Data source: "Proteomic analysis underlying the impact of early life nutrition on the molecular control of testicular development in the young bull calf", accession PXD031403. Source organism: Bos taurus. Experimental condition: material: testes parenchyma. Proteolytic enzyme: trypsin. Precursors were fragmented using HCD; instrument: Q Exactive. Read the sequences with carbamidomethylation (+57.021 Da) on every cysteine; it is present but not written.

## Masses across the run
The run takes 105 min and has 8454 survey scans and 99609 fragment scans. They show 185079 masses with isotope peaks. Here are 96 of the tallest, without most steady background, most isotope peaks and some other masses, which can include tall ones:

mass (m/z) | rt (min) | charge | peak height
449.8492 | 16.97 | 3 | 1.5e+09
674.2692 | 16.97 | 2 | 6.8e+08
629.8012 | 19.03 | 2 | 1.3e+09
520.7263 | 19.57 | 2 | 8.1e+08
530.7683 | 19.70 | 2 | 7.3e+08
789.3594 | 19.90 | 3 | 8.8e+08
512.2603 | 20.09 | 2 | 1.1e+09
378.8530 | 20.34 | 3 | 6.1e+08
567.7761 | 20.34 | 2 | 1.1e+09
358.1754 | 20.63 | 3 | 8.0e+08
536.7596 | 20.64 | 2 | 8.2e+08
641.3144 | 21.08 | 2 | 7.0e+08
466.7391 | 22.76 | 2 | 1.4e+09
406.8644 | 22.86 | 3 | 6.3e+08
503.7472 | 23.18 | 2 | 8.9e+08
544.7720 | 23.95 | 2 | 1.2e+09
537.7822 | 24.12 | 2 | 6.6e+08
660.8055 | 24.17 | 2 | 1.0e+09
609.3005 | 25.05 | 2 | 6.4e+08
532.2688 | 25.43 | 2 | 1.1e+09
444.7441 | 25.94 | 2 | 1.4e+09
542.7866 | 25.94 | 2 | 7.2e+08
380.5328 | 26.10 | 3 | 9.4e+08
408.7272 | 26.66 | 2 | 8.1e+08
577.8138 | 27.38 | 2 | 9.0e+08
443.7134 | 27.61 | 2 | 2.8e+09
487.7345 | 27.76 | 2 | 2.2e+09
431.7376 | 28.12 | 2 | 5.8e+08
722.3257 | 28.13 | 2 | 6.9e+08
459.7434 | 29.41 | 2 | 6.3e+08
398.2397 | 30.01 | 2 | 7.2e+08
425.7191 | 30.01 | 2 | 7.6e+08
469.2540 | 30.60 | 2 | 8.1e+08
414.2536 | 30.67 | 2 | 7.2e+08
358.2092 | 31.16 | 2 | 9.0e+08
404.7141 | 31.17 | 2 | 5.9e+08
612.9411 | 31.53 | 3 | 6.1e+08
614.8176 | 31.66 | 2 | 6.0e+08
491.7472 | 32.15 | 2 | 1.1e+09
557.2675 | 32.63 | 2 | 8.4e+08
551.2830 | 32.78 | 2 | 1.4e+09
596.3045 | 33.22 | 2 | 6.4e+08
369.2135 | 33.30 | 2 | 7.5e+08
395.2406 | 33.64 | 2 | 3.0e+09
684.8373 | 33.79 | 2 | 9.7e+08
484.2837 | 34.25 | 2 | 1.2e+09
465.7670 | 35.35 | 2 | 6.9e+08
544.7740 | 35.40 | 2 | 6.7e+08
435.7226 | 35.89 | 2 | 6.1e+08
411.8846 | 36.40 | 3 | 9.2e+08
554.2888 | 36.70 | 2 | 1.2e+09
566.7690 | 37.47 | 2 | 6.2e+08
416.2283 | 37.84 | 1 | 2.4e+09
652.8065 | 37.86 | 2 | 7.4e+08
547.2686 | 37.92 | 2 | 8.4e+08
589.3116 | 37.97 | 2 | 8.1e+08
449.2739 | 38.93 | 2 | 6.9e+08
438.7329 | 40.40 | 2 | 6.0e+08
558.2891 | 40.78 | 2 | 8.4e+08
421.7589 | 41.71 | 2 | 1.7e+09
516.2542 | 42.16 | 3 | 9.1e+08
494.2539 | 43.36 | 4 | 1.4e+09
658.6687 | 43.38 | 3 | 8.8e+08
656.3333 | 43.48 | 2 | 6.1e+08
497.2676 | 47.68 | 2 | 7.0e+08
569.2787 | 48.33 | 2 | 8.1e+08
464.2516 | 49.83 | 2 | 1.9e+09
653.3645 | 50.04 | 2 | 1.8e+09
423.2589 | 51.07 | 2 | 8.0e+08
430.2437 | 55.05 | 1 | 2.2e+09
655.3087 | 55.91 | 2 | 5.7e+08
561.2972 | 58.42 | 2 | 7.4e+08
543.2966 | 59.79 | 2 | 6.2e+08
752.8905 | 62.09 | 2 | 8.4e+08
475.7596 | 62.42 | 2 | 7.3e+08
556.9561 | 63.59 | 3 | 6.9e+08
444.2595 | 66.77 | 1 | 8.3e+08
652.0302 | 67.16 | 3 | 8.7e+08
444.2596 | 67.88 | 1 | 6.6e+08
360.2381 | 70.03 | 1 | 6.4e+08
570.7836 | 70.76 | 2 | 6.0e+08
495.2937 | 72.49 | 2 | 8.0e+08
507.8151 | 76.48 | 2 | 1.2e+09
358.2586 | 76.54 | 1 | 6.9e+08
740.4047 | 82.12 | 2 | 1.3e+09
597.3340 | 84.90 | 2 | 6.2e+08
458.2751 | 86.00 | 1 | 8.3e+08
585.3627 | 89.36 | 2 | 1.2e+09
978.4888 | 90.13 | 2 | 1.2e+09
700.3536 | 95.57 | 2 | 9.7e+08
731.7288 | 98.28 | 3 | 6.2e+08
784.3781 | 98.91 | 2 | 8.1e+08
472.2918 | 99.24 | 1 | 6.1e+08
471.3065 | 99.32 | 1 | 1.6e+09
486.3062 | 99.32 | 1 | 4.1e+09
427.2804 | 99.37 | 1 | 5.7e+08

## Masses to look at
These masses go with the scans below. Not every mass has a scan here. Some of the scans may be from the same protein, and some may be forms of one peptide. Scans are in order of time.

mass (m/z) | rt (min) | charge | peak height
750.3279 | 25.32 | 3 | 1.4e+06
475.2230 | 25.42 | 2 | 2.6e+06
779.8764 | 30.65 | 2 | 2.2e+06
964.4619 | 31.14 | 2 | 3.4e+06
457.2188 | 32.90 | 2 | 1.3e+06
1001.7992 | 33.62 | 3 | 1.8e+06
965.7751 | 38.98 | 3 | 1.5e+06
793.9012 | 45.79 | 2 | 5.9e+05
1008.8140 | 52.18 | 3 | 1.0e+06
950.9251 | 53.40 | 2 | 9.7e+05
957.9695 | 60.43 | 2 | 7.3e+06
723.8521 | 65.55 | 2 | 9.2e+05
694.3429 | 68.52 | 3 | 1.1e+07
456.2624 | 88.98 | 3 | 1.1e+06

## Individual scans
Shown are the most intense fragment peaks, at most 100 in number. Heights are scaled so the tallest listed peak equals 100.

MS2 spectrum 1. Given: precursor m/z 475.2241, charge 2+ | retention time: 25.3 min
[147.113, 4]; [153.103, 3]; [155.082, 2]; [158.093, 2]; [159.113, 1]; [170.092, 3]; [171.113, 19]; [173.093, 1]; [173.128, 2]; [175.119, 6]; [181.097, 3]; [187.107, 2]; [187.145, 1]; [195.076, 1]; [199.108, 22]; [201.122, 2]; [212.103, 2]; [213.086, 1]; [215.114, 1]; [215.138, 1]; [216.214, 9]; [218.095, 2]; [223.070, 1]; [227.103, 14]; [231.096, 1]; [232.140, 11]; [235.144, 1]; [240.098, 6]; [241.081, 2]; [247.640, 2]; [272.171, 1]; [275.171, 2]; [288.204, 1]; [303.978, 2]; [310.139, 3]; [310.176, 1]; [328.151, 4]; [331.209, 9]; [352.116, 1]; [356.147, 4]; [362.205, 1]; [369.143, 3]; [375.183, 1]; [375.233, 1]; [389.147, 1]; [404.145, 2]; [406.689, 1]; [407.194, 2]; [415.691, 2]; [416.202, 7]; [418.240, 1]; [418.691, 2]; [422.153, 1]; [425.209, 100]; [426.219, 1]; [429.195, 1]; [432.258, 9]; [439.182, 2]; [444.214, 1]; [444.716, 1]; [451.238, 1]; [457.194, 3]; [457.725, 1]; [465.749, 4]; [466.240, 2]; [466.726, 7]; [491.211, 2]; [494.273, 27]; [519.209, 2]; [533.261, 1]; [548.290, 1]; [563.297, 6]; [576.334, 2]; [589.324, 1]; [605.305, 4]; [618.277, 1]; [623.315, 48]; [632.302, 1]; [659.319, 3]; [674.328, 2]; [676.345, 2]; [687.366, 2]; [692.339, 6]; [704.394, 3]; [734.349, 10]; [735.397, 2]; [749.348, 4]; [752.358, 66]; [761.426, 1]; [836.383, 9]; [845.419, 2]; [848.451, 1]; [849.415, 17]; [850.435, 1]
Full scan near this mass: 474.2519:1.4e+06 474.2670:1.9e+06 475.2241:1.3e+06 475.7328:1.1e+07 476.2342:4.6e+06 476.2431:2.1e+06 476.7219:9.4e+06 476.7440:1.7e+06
Annotation: 175.119: y1, 288.204: y2, 375.233: y3, 432.258: y4, 563.297: y5, 692.339: y6, 158.093: y1-NH3, 674.328: y6-H2O, 240.098: b2-H2O, 241.081: b2-NH3, 369.143: b3-H2O
Potential peptides:
1. EQEMGSLR | 0.90

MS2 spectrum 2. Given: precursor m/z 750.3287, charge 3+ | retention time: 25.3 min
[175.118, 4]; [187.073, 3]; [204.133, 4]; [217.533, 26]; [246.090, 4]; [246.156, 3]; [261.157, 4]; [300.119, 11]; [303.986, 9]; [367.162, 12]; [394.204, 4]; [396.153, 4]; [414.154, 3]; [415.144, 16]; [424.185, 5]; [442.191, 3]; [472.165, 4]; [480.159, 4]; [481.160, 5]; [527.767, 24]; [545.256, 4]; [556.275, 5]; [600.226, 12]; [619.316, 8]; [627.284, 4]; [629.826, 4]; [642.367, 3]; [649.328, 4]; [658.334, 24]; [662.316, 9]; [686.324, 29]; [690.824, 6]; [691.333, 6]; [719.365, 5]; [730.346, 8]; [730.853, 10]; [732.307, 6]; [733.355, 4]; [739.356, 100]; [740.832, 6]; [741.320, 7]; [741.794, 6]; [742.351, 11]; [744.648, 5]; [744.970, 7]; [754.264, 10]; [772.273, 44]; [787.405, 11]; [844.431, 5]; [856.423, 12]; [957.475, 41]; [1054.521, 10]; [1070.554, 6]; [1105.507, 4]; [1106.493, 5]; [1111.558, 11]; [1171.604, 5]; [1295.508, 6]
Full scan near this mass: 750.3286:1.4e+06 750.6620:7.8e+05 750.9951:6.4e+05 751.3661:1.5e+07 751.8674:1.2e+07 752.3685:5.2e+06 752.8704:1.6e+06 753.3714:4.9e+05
Annotation: 175.118: y1, 619.316: y6, 787.405: y8, 394.204: y8²⁺, 844.431: y9, 957.475: y10, 1054.521: y11, 527.767: y11²⁺, 1111.558: y12, 556.275: y12²⁺, 662.316: y14²⁺, 690.824: y15²⁺, 739.356: y16²⁺, 472.165: b5, 772.273: b8, 730.346: y16-H2O²⁺, 730.853: y16-NH3²⁺, 754.264: b8-H2O, 744.648: precursor-NH3³⁺, 187.073: int. GE, 300.119: int. P[Oxidation]GE, 367.162: int. PGPD, 415.144: int. DP[Oxidation]GE, 424.185: int. PGPDG, 600.226: int. P[Oxidation]GEDGQ
Potential peptides:
1. GDP[Oxidation]GEDGQPGPDGPP[Oxidation]GPAGTTGQR | 0.35

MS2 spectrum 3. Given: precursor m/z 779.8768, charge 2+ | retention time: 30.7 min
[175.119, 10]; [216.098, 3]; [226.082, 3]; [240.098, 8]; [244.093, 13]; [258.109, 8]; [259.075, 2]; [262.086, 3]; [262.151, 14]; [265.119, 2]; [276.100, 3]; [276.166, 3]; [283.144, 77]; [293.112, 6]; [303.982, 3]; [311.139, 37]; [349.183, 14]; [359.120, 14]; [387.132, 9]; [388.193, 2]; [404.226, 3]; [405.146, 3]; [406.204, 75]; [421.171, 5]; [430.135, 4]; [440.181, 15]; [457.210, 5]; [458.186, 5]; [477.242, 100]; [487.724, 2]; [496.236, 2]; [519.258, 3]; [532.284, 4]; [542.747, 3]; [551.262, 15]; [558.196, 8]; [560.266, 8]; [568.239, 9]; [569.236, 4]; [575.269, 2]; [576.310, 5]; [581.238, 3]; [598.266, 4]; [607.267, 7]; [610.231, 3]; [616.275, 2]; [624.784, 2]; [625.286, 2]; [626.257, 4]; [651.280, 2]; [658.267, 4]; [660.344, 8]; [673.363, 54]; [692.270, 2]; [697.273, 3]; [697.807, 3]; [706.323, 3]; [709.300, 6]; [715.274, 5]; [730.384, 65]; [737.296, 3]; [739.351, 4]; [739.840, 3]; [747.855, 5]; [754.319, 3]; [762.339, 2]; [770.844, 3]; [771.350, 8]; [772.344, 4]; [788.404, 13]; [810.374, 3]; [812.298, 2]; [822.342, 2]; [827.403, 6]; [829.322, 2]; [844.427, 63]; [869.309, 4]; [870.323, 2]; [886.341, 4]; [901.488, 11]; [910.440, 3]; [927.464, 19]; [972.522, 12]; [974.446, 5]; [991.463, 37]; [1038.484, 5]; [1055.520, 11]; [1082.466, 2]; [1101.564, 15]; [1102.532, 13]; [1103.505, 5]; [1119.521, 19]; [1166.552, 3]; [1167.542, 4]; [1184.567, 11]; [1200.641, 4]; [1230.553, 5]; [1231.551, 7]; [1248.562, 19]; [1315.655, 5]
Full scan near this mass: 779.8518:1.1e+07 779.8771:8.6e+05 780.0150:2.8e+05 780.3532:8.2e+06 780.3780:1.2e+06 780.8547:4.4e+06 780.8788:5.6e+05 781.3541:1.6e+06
Annotation: 175.119: y1, 276.166: y2, 404.226: y3, 532.284: y4, 660.344: y5, 788.404: y6, 901.488: y7, 972.522: y8, 1101.564: y9, 1200.641: y10, 1315.655: y11, 244.093: b2, 359.120: b3, 458.186: b4, 658.267: b6, 771.350: b7, 226.082: b2-H2O, 440.181: b4-H2O, 754.319: b7-NH3, 216.098: a2
Potential peptides:
1. NEDVEALQQQQTR | 0.90
Likely interfering peptide: FYEQM[Oxidation]NGPVAGSSR/2 at m/z 779.85, with 262.151: y2, 311.139: b2, 349.183: y3, 406.204: y4, 477.242: y5, 568.239: b4, 576.310: y6, 673.363: y7, 715.274: b5, 730.384: y8, 829.322: b6, 844.427: y9, 886.341: b7, 991.463: y10, 1082.466: b9, 1119.521: y11, 1248.562: y12

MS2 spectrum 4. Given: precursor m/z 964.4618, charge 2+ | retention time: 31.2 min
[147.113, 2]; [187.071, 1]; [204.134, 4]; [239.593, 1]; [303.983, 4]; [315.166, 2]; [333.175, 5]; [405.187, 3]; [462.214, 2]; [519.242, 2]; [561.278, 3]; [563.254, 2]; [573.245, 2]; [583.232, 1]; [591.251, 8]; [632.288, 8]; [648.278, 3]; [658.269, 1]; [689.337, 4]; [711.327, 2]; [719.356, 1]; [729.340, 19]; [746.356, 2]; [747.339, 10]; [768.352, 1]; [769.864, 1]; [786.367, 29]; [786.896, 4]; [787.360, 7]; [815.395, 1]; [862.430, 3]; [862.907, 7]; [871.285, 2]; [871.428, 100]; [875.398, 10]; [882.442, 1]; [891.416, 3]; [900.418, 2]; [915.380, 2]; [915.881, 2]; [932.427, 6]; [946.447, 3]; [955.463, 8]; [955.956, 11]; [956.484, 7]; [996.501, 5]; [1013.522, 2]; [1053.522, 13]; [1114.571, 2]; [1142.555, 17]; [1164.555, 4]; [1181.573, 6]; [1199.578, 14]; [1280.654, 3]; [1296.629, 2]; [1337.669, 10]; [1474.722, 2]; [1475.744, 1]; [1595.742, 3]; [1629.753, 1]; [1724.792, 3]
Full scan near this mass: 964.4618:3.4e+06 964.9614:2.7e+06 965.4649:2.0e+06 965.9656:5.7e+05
Annotation: 147.113: y1, 204.134: y2, 333.175: y3, 462.214: y4, 519.242: y5, 632.288: y6, 729.340: y7, 786.367: y8, 996.501: y10, 1053.522: y11, 1181.573: y12, 1280.654: y13, 1337.669: y14, 1474.722: y15, 871.428: y18²⁺, 187.071: b2, 591.251: b6, 648.278: b7, 747.339: b8, 875.398: b9, 932.427: b10, 1142.555: b12, 1199.578: b13, 1296.629: b14, 1595.742: b17, 1724.792: b18, 862.907: b18²⁺, 891.416: b19²⁺, 315.166: y3-H2O, 711.327: y7-H2O, 768.352: y8-H2O, 1164.555: y12-NH3, 862.430: y18-H2O²⁺, 573.245: b6-H2O, 563.254: a6, 955.463: precursor-H2O²⁺, 955.956: precursor-NH3²⁺, 405.187: int. P[Oxidation]GPH, 561.278: int. P[Oxidation]GPHGV, 583.232: int. PP[Oxidation]GEEG
Potential peptides:
1. GEP[Oxidation]GPHGVQGPIGPP[Oxidation]GEEGK | 0.70

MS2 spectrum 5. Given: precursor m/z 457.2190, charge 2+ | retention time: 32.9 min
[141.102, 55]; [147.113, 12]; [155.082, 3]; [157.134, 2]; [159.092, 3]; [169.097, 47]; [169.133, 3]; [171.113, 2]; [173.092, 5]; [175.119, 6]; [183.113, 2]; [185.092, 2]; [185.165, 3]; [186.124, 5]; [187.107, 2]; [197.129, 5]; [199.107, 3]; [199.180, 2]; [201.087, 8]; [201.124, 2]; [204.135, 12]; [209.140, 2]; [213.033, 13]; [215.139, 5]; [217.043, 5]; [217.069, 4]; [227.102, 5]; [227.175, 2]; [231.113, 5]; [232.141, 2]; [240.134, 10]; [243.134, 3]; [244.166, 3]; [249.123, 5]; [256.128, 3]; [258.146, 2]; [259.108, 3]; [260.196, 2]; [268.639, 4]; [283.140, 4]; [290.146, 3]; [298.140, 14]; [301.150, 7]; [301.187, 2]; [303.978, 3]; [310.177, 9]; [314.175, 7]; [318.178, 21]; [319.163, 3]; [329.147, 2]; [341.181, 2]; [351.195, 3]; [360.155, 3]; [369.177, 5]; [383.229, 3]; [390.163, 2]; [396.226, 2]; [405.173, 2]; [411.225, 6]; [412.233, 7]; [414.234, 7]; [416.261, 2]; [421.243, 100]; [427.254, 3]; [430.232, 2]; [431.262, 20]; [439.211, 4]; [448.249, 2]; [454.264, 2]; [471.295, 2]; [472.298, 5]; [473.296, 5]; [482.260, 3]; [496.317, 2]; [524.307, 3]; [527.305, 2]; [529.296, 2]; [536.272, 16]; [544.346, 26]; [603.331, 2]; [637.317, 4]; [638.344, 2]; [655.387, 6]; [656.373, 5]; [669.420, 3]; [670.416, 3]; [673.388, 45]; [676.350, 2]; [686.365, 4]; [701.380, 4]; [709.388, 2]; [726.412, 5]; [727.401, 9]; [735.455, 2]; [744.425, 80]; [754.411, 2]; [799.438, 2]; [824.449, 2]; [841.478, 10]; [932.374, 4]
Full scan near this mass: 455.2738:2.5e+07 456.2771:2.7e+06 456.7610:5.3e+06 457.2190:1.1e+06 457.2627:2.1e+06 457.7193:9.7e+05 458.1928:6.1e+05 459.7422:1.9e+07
Annotation: 147.113: y1, 310.177: y2, 536.272: y4, 268.639: y4²⁺, 637.317: y5, 319.163: y5²⁺, 259.108: b2-H2O, 360.155: b3-H2O, 249.123: a2
Potential peptides:
1. EFTPEYK | 0.90
Likely interfering peptide: APAEILNGK/2 at m/z 456.76, with 169.097: b2, 204.135: y2, 240.134: b3, 318.178: y3, 369.177: b4, 431.262: y4, 482.260: b5, 544.346: y5, 673.388: y6, 709.388: b7, 744.425: y7, 841.478: y8

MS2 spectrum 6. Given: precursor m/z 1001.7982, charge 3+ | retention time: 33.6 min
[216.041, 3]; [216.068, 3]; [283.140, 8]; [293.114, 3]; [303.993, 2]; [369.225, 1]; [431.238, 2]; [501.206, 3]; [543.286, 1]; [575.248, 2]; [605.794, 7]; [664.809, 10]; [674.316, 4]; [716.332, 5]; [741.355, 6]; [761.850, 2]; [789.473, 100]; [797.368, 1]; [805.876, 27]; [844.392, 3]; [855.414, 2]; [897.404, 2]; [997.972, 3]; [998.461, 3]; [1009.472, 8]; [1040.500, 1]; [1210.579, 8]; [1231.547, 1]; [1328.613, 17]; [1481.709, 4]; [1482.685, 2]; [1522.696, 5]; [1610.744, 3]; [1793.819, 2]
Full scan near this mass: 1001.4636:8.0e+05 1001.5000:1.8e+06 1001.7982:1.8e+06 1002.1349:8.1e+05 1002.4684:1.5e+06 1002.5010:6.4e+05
Annotation: 431.238: y4, 716.332: y7, 844.392: y9, 1210.579: y13, 605.794: y13²⁺, 1481.709: y16, 741.355: y16²⁺, 997.972: y22²⁺, 501.206: b5, 1009.472: b11, 1522.696: b17, 761.850: b17²⁺, 1793.819: b20, 897.404: b20²⁺, 283.140: int. GPAG
Potential peptides:
1. GDRGDP[Oxidation]GPAGLP[Oxidation]GSQGAP[Oxidation]GTP[Oxidation]GPVGAP[Oxidation]GDAGQR | 0.35

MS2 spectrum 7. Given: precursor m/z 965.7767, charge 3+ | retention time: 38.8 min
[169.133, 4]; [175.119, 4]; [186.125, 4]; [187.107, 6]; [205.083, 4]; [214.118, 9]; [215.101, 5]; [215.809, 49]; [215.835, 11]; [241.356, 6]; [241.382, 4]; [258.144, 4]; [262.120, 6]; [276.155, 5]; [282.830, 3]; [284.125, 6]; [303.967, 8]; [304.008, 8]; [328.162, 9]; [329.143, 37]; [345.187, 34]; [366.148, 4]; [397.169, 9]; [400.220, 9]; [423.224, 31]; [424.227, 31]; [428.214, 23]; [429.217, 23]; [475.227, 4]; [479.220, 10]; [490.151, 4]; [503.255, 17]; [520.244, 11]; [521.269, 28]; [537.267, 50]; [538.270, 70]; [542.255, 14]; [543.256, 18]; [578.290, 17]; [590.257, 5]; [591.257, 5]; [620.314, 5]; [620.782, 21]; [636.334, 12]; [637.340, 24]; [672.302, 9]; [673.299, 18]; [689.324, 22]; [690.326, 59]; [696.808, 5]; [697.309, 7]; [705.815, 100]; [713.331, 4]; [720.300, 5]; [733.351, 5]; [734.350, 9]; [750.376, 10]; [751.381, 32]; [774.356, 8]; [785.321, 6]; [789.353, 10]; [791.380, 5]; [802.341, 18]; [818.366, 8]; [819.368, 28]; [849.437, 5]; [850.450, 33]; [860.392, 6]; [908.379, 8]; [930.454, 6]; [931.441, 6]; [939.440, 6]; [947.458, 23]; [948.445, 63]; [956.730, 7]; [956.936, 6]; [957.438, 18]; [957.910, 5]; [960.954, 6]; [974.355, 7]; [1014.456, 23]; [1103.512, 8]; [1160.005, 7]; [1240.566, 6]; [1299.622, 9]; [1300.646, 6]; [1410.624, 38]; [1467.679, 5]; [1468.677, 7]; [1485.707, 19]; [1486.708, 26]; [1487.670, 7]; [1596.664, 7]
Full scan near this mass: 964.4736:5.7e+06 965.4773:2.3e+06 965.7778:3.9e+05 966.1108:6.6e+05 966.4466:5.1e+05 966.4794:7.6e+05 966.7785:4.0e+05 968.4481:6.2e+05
Annotation: 175.119: y1, 345.187: y3, 503.255: y5, 789.353: y8, 860.392: y9, 957.438: y10, 479.220: y10²⁺, 1014.456: y11, 1240.566: y13, 620.782: y13²⁺, 1410.624: y15, 705.815: y15²⁺, 1596.664: y17, 521.269: b6, 578.290: b7, 1103.512: b13, 1299.622: b15, 1485.707: b17, 328.162: y3-NH3, 429.217: y4-NH3, 939.440: y10-H2O, 696.808: y15-H2O²⁺, 697.309: y15-NH3²⁺, 1467.679: b17-H2O, 1468.677: b17-NH3, 284.125: int. GPE, 329.143: int. GTP[Oxidation]G, 397.169: int. EP[Oxidation]GP, 1486.708: b17 iso1
Potential peptides:
1. GPP[Oxidation]GPVGPP[Oxidation]GSNGPVGEP[Oxidation]GPEGPAGNDGTP[Oxidation]GR | 0.35

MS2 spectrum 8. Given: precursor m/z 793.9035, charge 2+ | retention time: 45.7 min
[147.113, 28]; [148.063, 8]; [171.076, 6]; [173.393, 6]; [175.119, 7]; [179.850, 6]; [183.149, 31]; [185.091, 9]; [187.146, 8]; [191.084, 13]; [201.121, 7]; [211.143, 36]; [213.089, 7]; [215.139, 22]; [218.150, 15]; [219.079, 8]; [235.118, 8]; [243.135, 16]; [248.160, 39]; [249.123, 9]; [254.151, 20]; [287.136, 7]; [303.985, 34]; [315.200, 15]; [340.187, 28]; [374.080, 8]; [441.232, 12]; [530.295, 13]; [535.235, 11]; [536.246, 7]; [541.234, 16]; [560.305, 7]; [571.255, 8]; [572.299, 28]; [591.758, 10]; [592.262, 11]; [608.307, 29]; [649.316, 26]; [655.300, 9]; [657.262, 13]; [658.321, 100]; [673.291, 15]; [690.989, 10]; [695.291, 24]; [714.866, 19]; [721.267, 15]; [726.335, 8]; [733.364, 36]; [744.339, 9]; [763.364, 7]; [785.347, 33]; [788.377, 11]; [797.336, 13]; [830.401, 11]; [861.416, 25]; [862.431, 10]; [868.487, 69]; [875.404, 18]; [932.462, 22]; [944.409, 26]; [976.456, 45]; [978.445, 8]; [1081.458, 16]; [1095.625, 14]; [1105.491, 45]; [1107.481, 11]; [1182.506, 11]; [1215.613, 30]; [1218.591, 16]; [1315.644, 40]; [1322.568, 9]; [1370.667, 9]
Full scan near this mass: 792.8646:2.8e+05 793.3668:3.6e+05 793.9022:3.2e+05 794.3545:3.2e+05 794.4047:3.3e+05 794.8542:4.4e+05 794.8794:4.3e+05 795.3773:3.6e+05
Annotation: 147.113: y1, 218.150: y2, 572.299: y5, 788.377: y7, 875.404: y8, 976.456: y9, 1105.491: y10, 1218.591: y11, 1315.644: y12, 658.321: y12²⁺, 714.866: y13²⁺, 201.121: y2-NH3, 649.316: y12-H2O²⁺, 254.151: b3-H2O, 340.187: int. PLE, 441.232: int. PLET
Potential peptides:
1. ASLPLETSESPQEAK | 0.99
Likely interfering peptide: M[Oxidation]ADCGGLPQISQPAK/2 at m/z 794.88, with 219.079: b2, 315.200: y3, 530.295: y5, 721.267: b7, 868.487: y8, 1370.667: y13

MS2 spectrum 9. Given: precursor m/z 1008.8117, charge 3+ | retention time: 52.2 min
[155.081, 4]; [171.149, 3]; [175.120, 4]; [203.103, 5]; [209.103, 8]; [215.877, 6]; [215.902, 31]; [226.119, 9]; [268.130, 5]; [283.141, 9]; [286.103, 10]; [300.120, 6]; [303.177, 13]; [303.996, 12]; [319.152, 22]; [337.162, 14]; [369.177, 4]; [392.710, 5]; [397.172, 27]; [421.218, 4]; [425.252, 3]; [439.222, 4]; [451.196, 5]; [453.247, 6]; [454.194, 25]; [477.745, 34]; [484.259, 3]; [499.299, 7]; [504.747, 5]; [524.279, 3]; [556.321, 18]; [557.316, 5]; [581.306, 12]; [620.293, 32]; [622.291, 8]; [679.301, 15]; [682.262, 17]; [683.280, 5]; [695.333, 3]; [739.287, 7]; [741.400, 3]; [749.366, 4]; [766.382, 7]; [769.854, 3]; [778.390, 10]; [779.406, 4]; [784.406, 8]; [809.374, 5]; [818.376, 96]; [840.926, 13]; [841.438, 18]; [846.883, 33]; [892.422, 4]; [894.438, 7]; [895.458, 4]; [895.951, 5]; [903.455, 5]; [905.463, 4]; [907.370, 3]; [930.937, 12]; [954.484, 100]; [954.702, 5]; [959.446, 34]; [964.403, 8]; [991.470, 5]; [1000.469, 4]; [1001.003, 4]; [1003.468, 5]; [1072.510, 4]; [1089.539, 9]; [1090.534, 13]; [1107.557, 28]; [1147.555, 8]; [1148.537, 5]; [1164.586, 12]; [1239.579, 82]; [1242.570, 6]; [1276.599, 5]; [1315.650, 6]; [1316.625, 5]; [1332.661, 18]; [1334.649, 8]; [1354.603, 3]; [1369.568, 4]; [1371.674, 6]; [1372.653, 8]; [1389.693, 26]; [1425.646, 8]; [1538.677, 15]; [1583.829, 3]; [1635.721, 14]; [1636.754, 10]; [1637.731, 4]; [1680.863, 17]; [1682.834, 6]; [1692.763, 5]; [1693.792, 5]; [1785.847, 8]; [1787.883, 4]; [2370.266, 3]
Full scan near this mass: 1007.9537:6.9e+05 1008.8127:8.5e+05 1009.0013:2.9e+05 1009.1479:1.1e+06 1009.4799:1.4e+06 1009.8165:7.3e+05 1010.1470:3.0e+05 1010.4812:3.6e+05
Annotation: 175.120: y1, 303.177: y3, 499.299: y5, 556.321: y6, 784.406: y8, 392.710: y8²⁺, 841.438: y9, 421.218: y9²⁺, 954.484: y10, 477.745: y10²⁺, 1239.579: y13, 620.293: y13²⁺, 1425.646: y15, 1538.677: y16, 769.854: y16²⁺, 1635.721: y17, 818.376: y17²⁺, 1692.763: y18, 846.883: y18²⁺, 930.937: y20²⁺, 959.446: y21²⁺, 1371.674: y30²⁺, 155.081: b2, 283.141: b3, 453.247: b5, 581.306: b6, 766.382: b8, 894.438: b9, 1107.557: b12, 1164.586: b13, 1332.661: b15, 1389.693: b16, 1785.847: b20, 809.374: y17-H2O²⁺, 1000.469: y22-NH3²⁺, 1334.649: y29-NH3²⁺, 749.366: b8-NH3, 991.470: b11-NH3, 1089.539: b12-H2O, 1090.534: b12-NH3, 1147.555: b13-NH3, 1315.650: b15-NH3, 1372.653: b16-NH3, 425.252: a5, 226.119: int. PQ, 268.130: int. GPP[Oxidation], 286.103: int. P[Oxidation]GD, 300.120: int. P[Oxidation]GE, 397.172: int. PP[Oxidation]GE
Potential peptides:
1. GPQGLQGQQGGVGPAGPP[Oxidation]GEP[Oxidation]GDP[Oxidation]GPMGPVGAR | 0.75

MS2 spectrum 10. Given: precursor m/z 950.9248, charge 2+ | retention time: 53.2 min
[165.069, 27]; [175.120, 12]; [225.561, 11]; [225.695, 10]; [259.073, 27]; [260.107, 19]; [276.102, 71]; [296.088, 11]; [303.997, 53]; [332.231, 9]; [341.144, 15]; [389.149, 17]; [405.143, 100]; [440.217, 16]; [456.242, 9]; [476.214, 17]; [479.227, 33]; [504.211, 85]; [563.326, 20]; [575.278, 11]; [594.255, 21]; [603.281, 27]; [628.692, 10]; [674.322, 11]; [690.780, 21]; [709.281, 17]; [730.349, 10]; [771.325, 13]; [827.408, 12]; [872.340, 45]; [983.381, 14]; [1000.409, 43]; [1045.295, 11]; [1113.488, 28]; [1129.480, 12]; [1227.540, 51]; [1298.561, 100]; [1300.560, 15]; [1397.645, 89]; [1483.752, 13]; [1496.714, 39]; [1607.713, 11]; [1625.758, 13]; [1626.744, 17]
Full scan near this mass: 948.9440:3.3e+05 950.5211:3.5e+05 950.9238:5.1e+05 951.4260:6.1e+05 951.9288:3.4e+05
Annotation: 479.227: y5, 594.255: y6, 709.281: y7, 872.340: y8, 1000.409: y9, 1113.488: y10, 1227.540: y11, 1298.561: y12, 1397.645: y13, 1496.714: y14, 1625.758: y15, 276.102: b2, 405.143: b3, 504.211: b4, 603.281: b5, 674.322: b6, 983.381: y9-NH3, 1607.713: y15-H2O, 259.073: b2-NH3, 341.144: b3-CH4SO, 440.217: b4-CH4SO, 771.325: b7-NH3, 476.214: a4
Potential peptides:
1. M[Oxidation]QEVVANLQYDDGSGMK | 0.99

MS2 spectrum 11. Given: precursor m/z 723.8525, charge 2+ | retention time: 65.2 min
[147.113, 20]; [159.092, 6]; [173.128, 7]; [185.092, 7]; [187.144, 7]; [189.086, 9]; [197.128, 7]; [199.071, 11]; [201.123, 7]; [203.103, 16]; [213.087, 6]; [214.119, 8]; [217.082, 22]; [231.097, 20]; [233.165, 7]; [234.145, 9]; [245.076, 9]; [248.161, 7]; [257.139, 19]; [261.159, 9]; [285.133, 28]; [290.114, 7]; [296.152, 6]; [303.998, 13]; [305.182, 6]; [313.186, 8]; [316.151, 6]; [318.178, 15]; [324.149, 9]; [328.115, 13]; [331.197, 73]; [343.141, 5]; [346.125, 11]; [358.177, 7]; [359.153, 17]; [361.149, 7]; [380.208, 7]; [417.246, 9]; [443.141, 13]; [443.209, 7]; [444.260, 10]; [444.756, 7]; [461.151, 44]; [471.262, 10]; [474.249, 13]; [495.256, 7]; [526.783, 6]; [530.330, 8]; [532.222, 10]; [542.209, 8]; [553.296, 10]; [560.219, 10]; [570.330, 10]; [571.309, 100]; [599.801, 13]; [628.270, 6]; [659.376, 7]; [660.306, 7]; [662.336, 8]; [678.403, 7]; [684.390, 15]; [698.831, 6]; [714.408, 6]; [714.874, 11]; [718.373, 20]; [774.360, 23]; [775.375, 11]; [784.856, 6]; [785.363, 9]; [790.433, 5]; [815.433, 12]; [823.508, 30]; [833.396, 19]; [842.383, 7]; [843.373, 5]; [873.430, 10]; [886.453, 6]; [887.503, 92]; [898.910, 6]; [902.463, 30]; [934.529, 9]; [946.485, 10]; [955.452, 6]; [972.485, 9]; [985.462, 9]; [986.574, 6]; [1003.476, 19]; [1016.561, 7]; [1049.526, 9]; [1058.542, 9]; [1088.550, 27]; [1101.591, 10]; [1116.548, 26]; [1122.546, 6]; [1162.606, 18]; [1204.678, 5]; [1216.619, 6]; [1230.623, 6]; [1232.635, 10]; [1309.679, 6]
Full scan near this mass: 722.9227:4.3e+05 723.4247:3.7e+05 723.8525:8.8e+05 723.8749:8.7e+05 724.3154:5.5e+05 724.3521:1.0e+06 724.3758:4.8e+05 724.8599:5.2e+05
Annotation: 147.113: y1, 248.161: y2, 474.249: y4, 571.309: y5, 684.390: y6, 815.433: y7, 902.463: y8, 1088.550: y9, 231.097: b2, 359.153: b3, 553.296: y5-H2O, 599.801: y10-H2O²⁺, 213.087: b2-H2O, 203.103: a2, 159.092: Imm-W
Potential peptides:
1. TEQWSMLPPETK | 0.99

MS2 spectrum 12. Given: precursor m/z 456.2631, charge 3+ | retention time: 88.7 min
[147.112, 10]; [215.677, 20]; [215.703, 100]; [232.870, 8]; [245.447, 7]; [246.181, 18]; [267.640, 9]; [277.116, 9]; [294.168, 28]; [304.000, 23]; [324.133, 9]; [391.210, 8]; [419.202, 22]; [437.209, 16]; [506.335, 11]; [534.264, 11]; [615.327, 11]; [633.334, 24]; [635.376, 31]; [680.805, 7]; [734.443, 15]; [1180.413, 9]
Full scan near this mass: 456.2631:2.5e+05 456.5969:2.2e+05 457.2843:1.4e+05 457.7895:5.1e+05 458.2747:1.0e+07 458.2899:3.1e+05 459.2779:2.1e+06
Annotation: 147.112: y1, 246.181: y2, 506.335: y4, 635.376: y5, 734.443: y6, 324.133: b3, 437.209: b4, 534.264: b5, 267.640: b5²⁺, 633.334: b6, 419.202: b4-H2O, 615.327: b6-H2O, 277.116: int. EF
Potential peptides:
1. EGHLPVVEFLVK | 0.99

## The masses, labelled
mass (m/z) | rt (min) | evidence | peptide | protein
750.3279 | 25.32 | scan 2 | GDP[Oxidation]GEDGQPGPDGPP[Oxidation]GPAGTTGQR (only a guess) | COL5A2, if the peptide is right
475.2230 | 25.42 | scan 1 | EQEMGSLR | RILPL1
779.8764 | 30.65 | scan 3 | NEDVEALQQQQTR | RILPL1
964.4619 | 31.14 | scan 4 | GEP[Oxidation]GPHGVQGPIGPP[Oxidation]GEEGK (uncertain) | COL5A2, if the peptide is right
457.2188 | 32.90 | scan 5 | EFTPEYK | IP6K1
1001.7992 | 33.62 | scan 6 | GDRGDP[Oxidation]GPAGLP[Oxidation]GSQGAP[Oxidation]GTP[Oxidation]GPVGAP[Oxidation]GDAGQR (only a guess) | COL5A2, if the peptide is right
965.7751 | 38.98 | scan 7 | GPP[Oxidation]GPVGPP[Oxidation]GSNGPVGEP[Oxidation]GPEGPAGNDGTP[Oxidation]GR (only a guess) | COL5A2, if the peptide is right
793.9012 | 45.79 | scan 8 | ASLPLETSESPQEAK | IP6K1
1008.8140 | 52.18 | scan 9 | GPQGLQGQQGGVGPAGPP[Oxidation]GEP[Oxidation]GDP[Oxidation]GPMGPVGAR (uncertain) | COL5A2, if the peptide is right
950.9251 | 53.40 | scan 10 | M[Oxidation]QEVVANLQYDDGSGMK | DDB1
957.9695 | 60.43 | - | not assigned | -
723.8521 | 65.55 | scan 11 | TEQWSMLPPETK | C4
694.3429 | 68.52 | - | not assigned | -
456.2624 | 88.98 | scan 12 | EGHLPVVEFLVK | CDKN2C

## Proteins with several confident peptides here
- Scans 1 and 3: 2 peptides of RILP-like protein 1 (RILPL1, Q17QG3). These scans cover residues 188-200 and 237-244 of its 403 residues.
- Scans 5 and 8: 2 peptides of Kinase (IP6K1, Q0II95). These scans cover residues 68-74 and 136-150 of its 441 residues.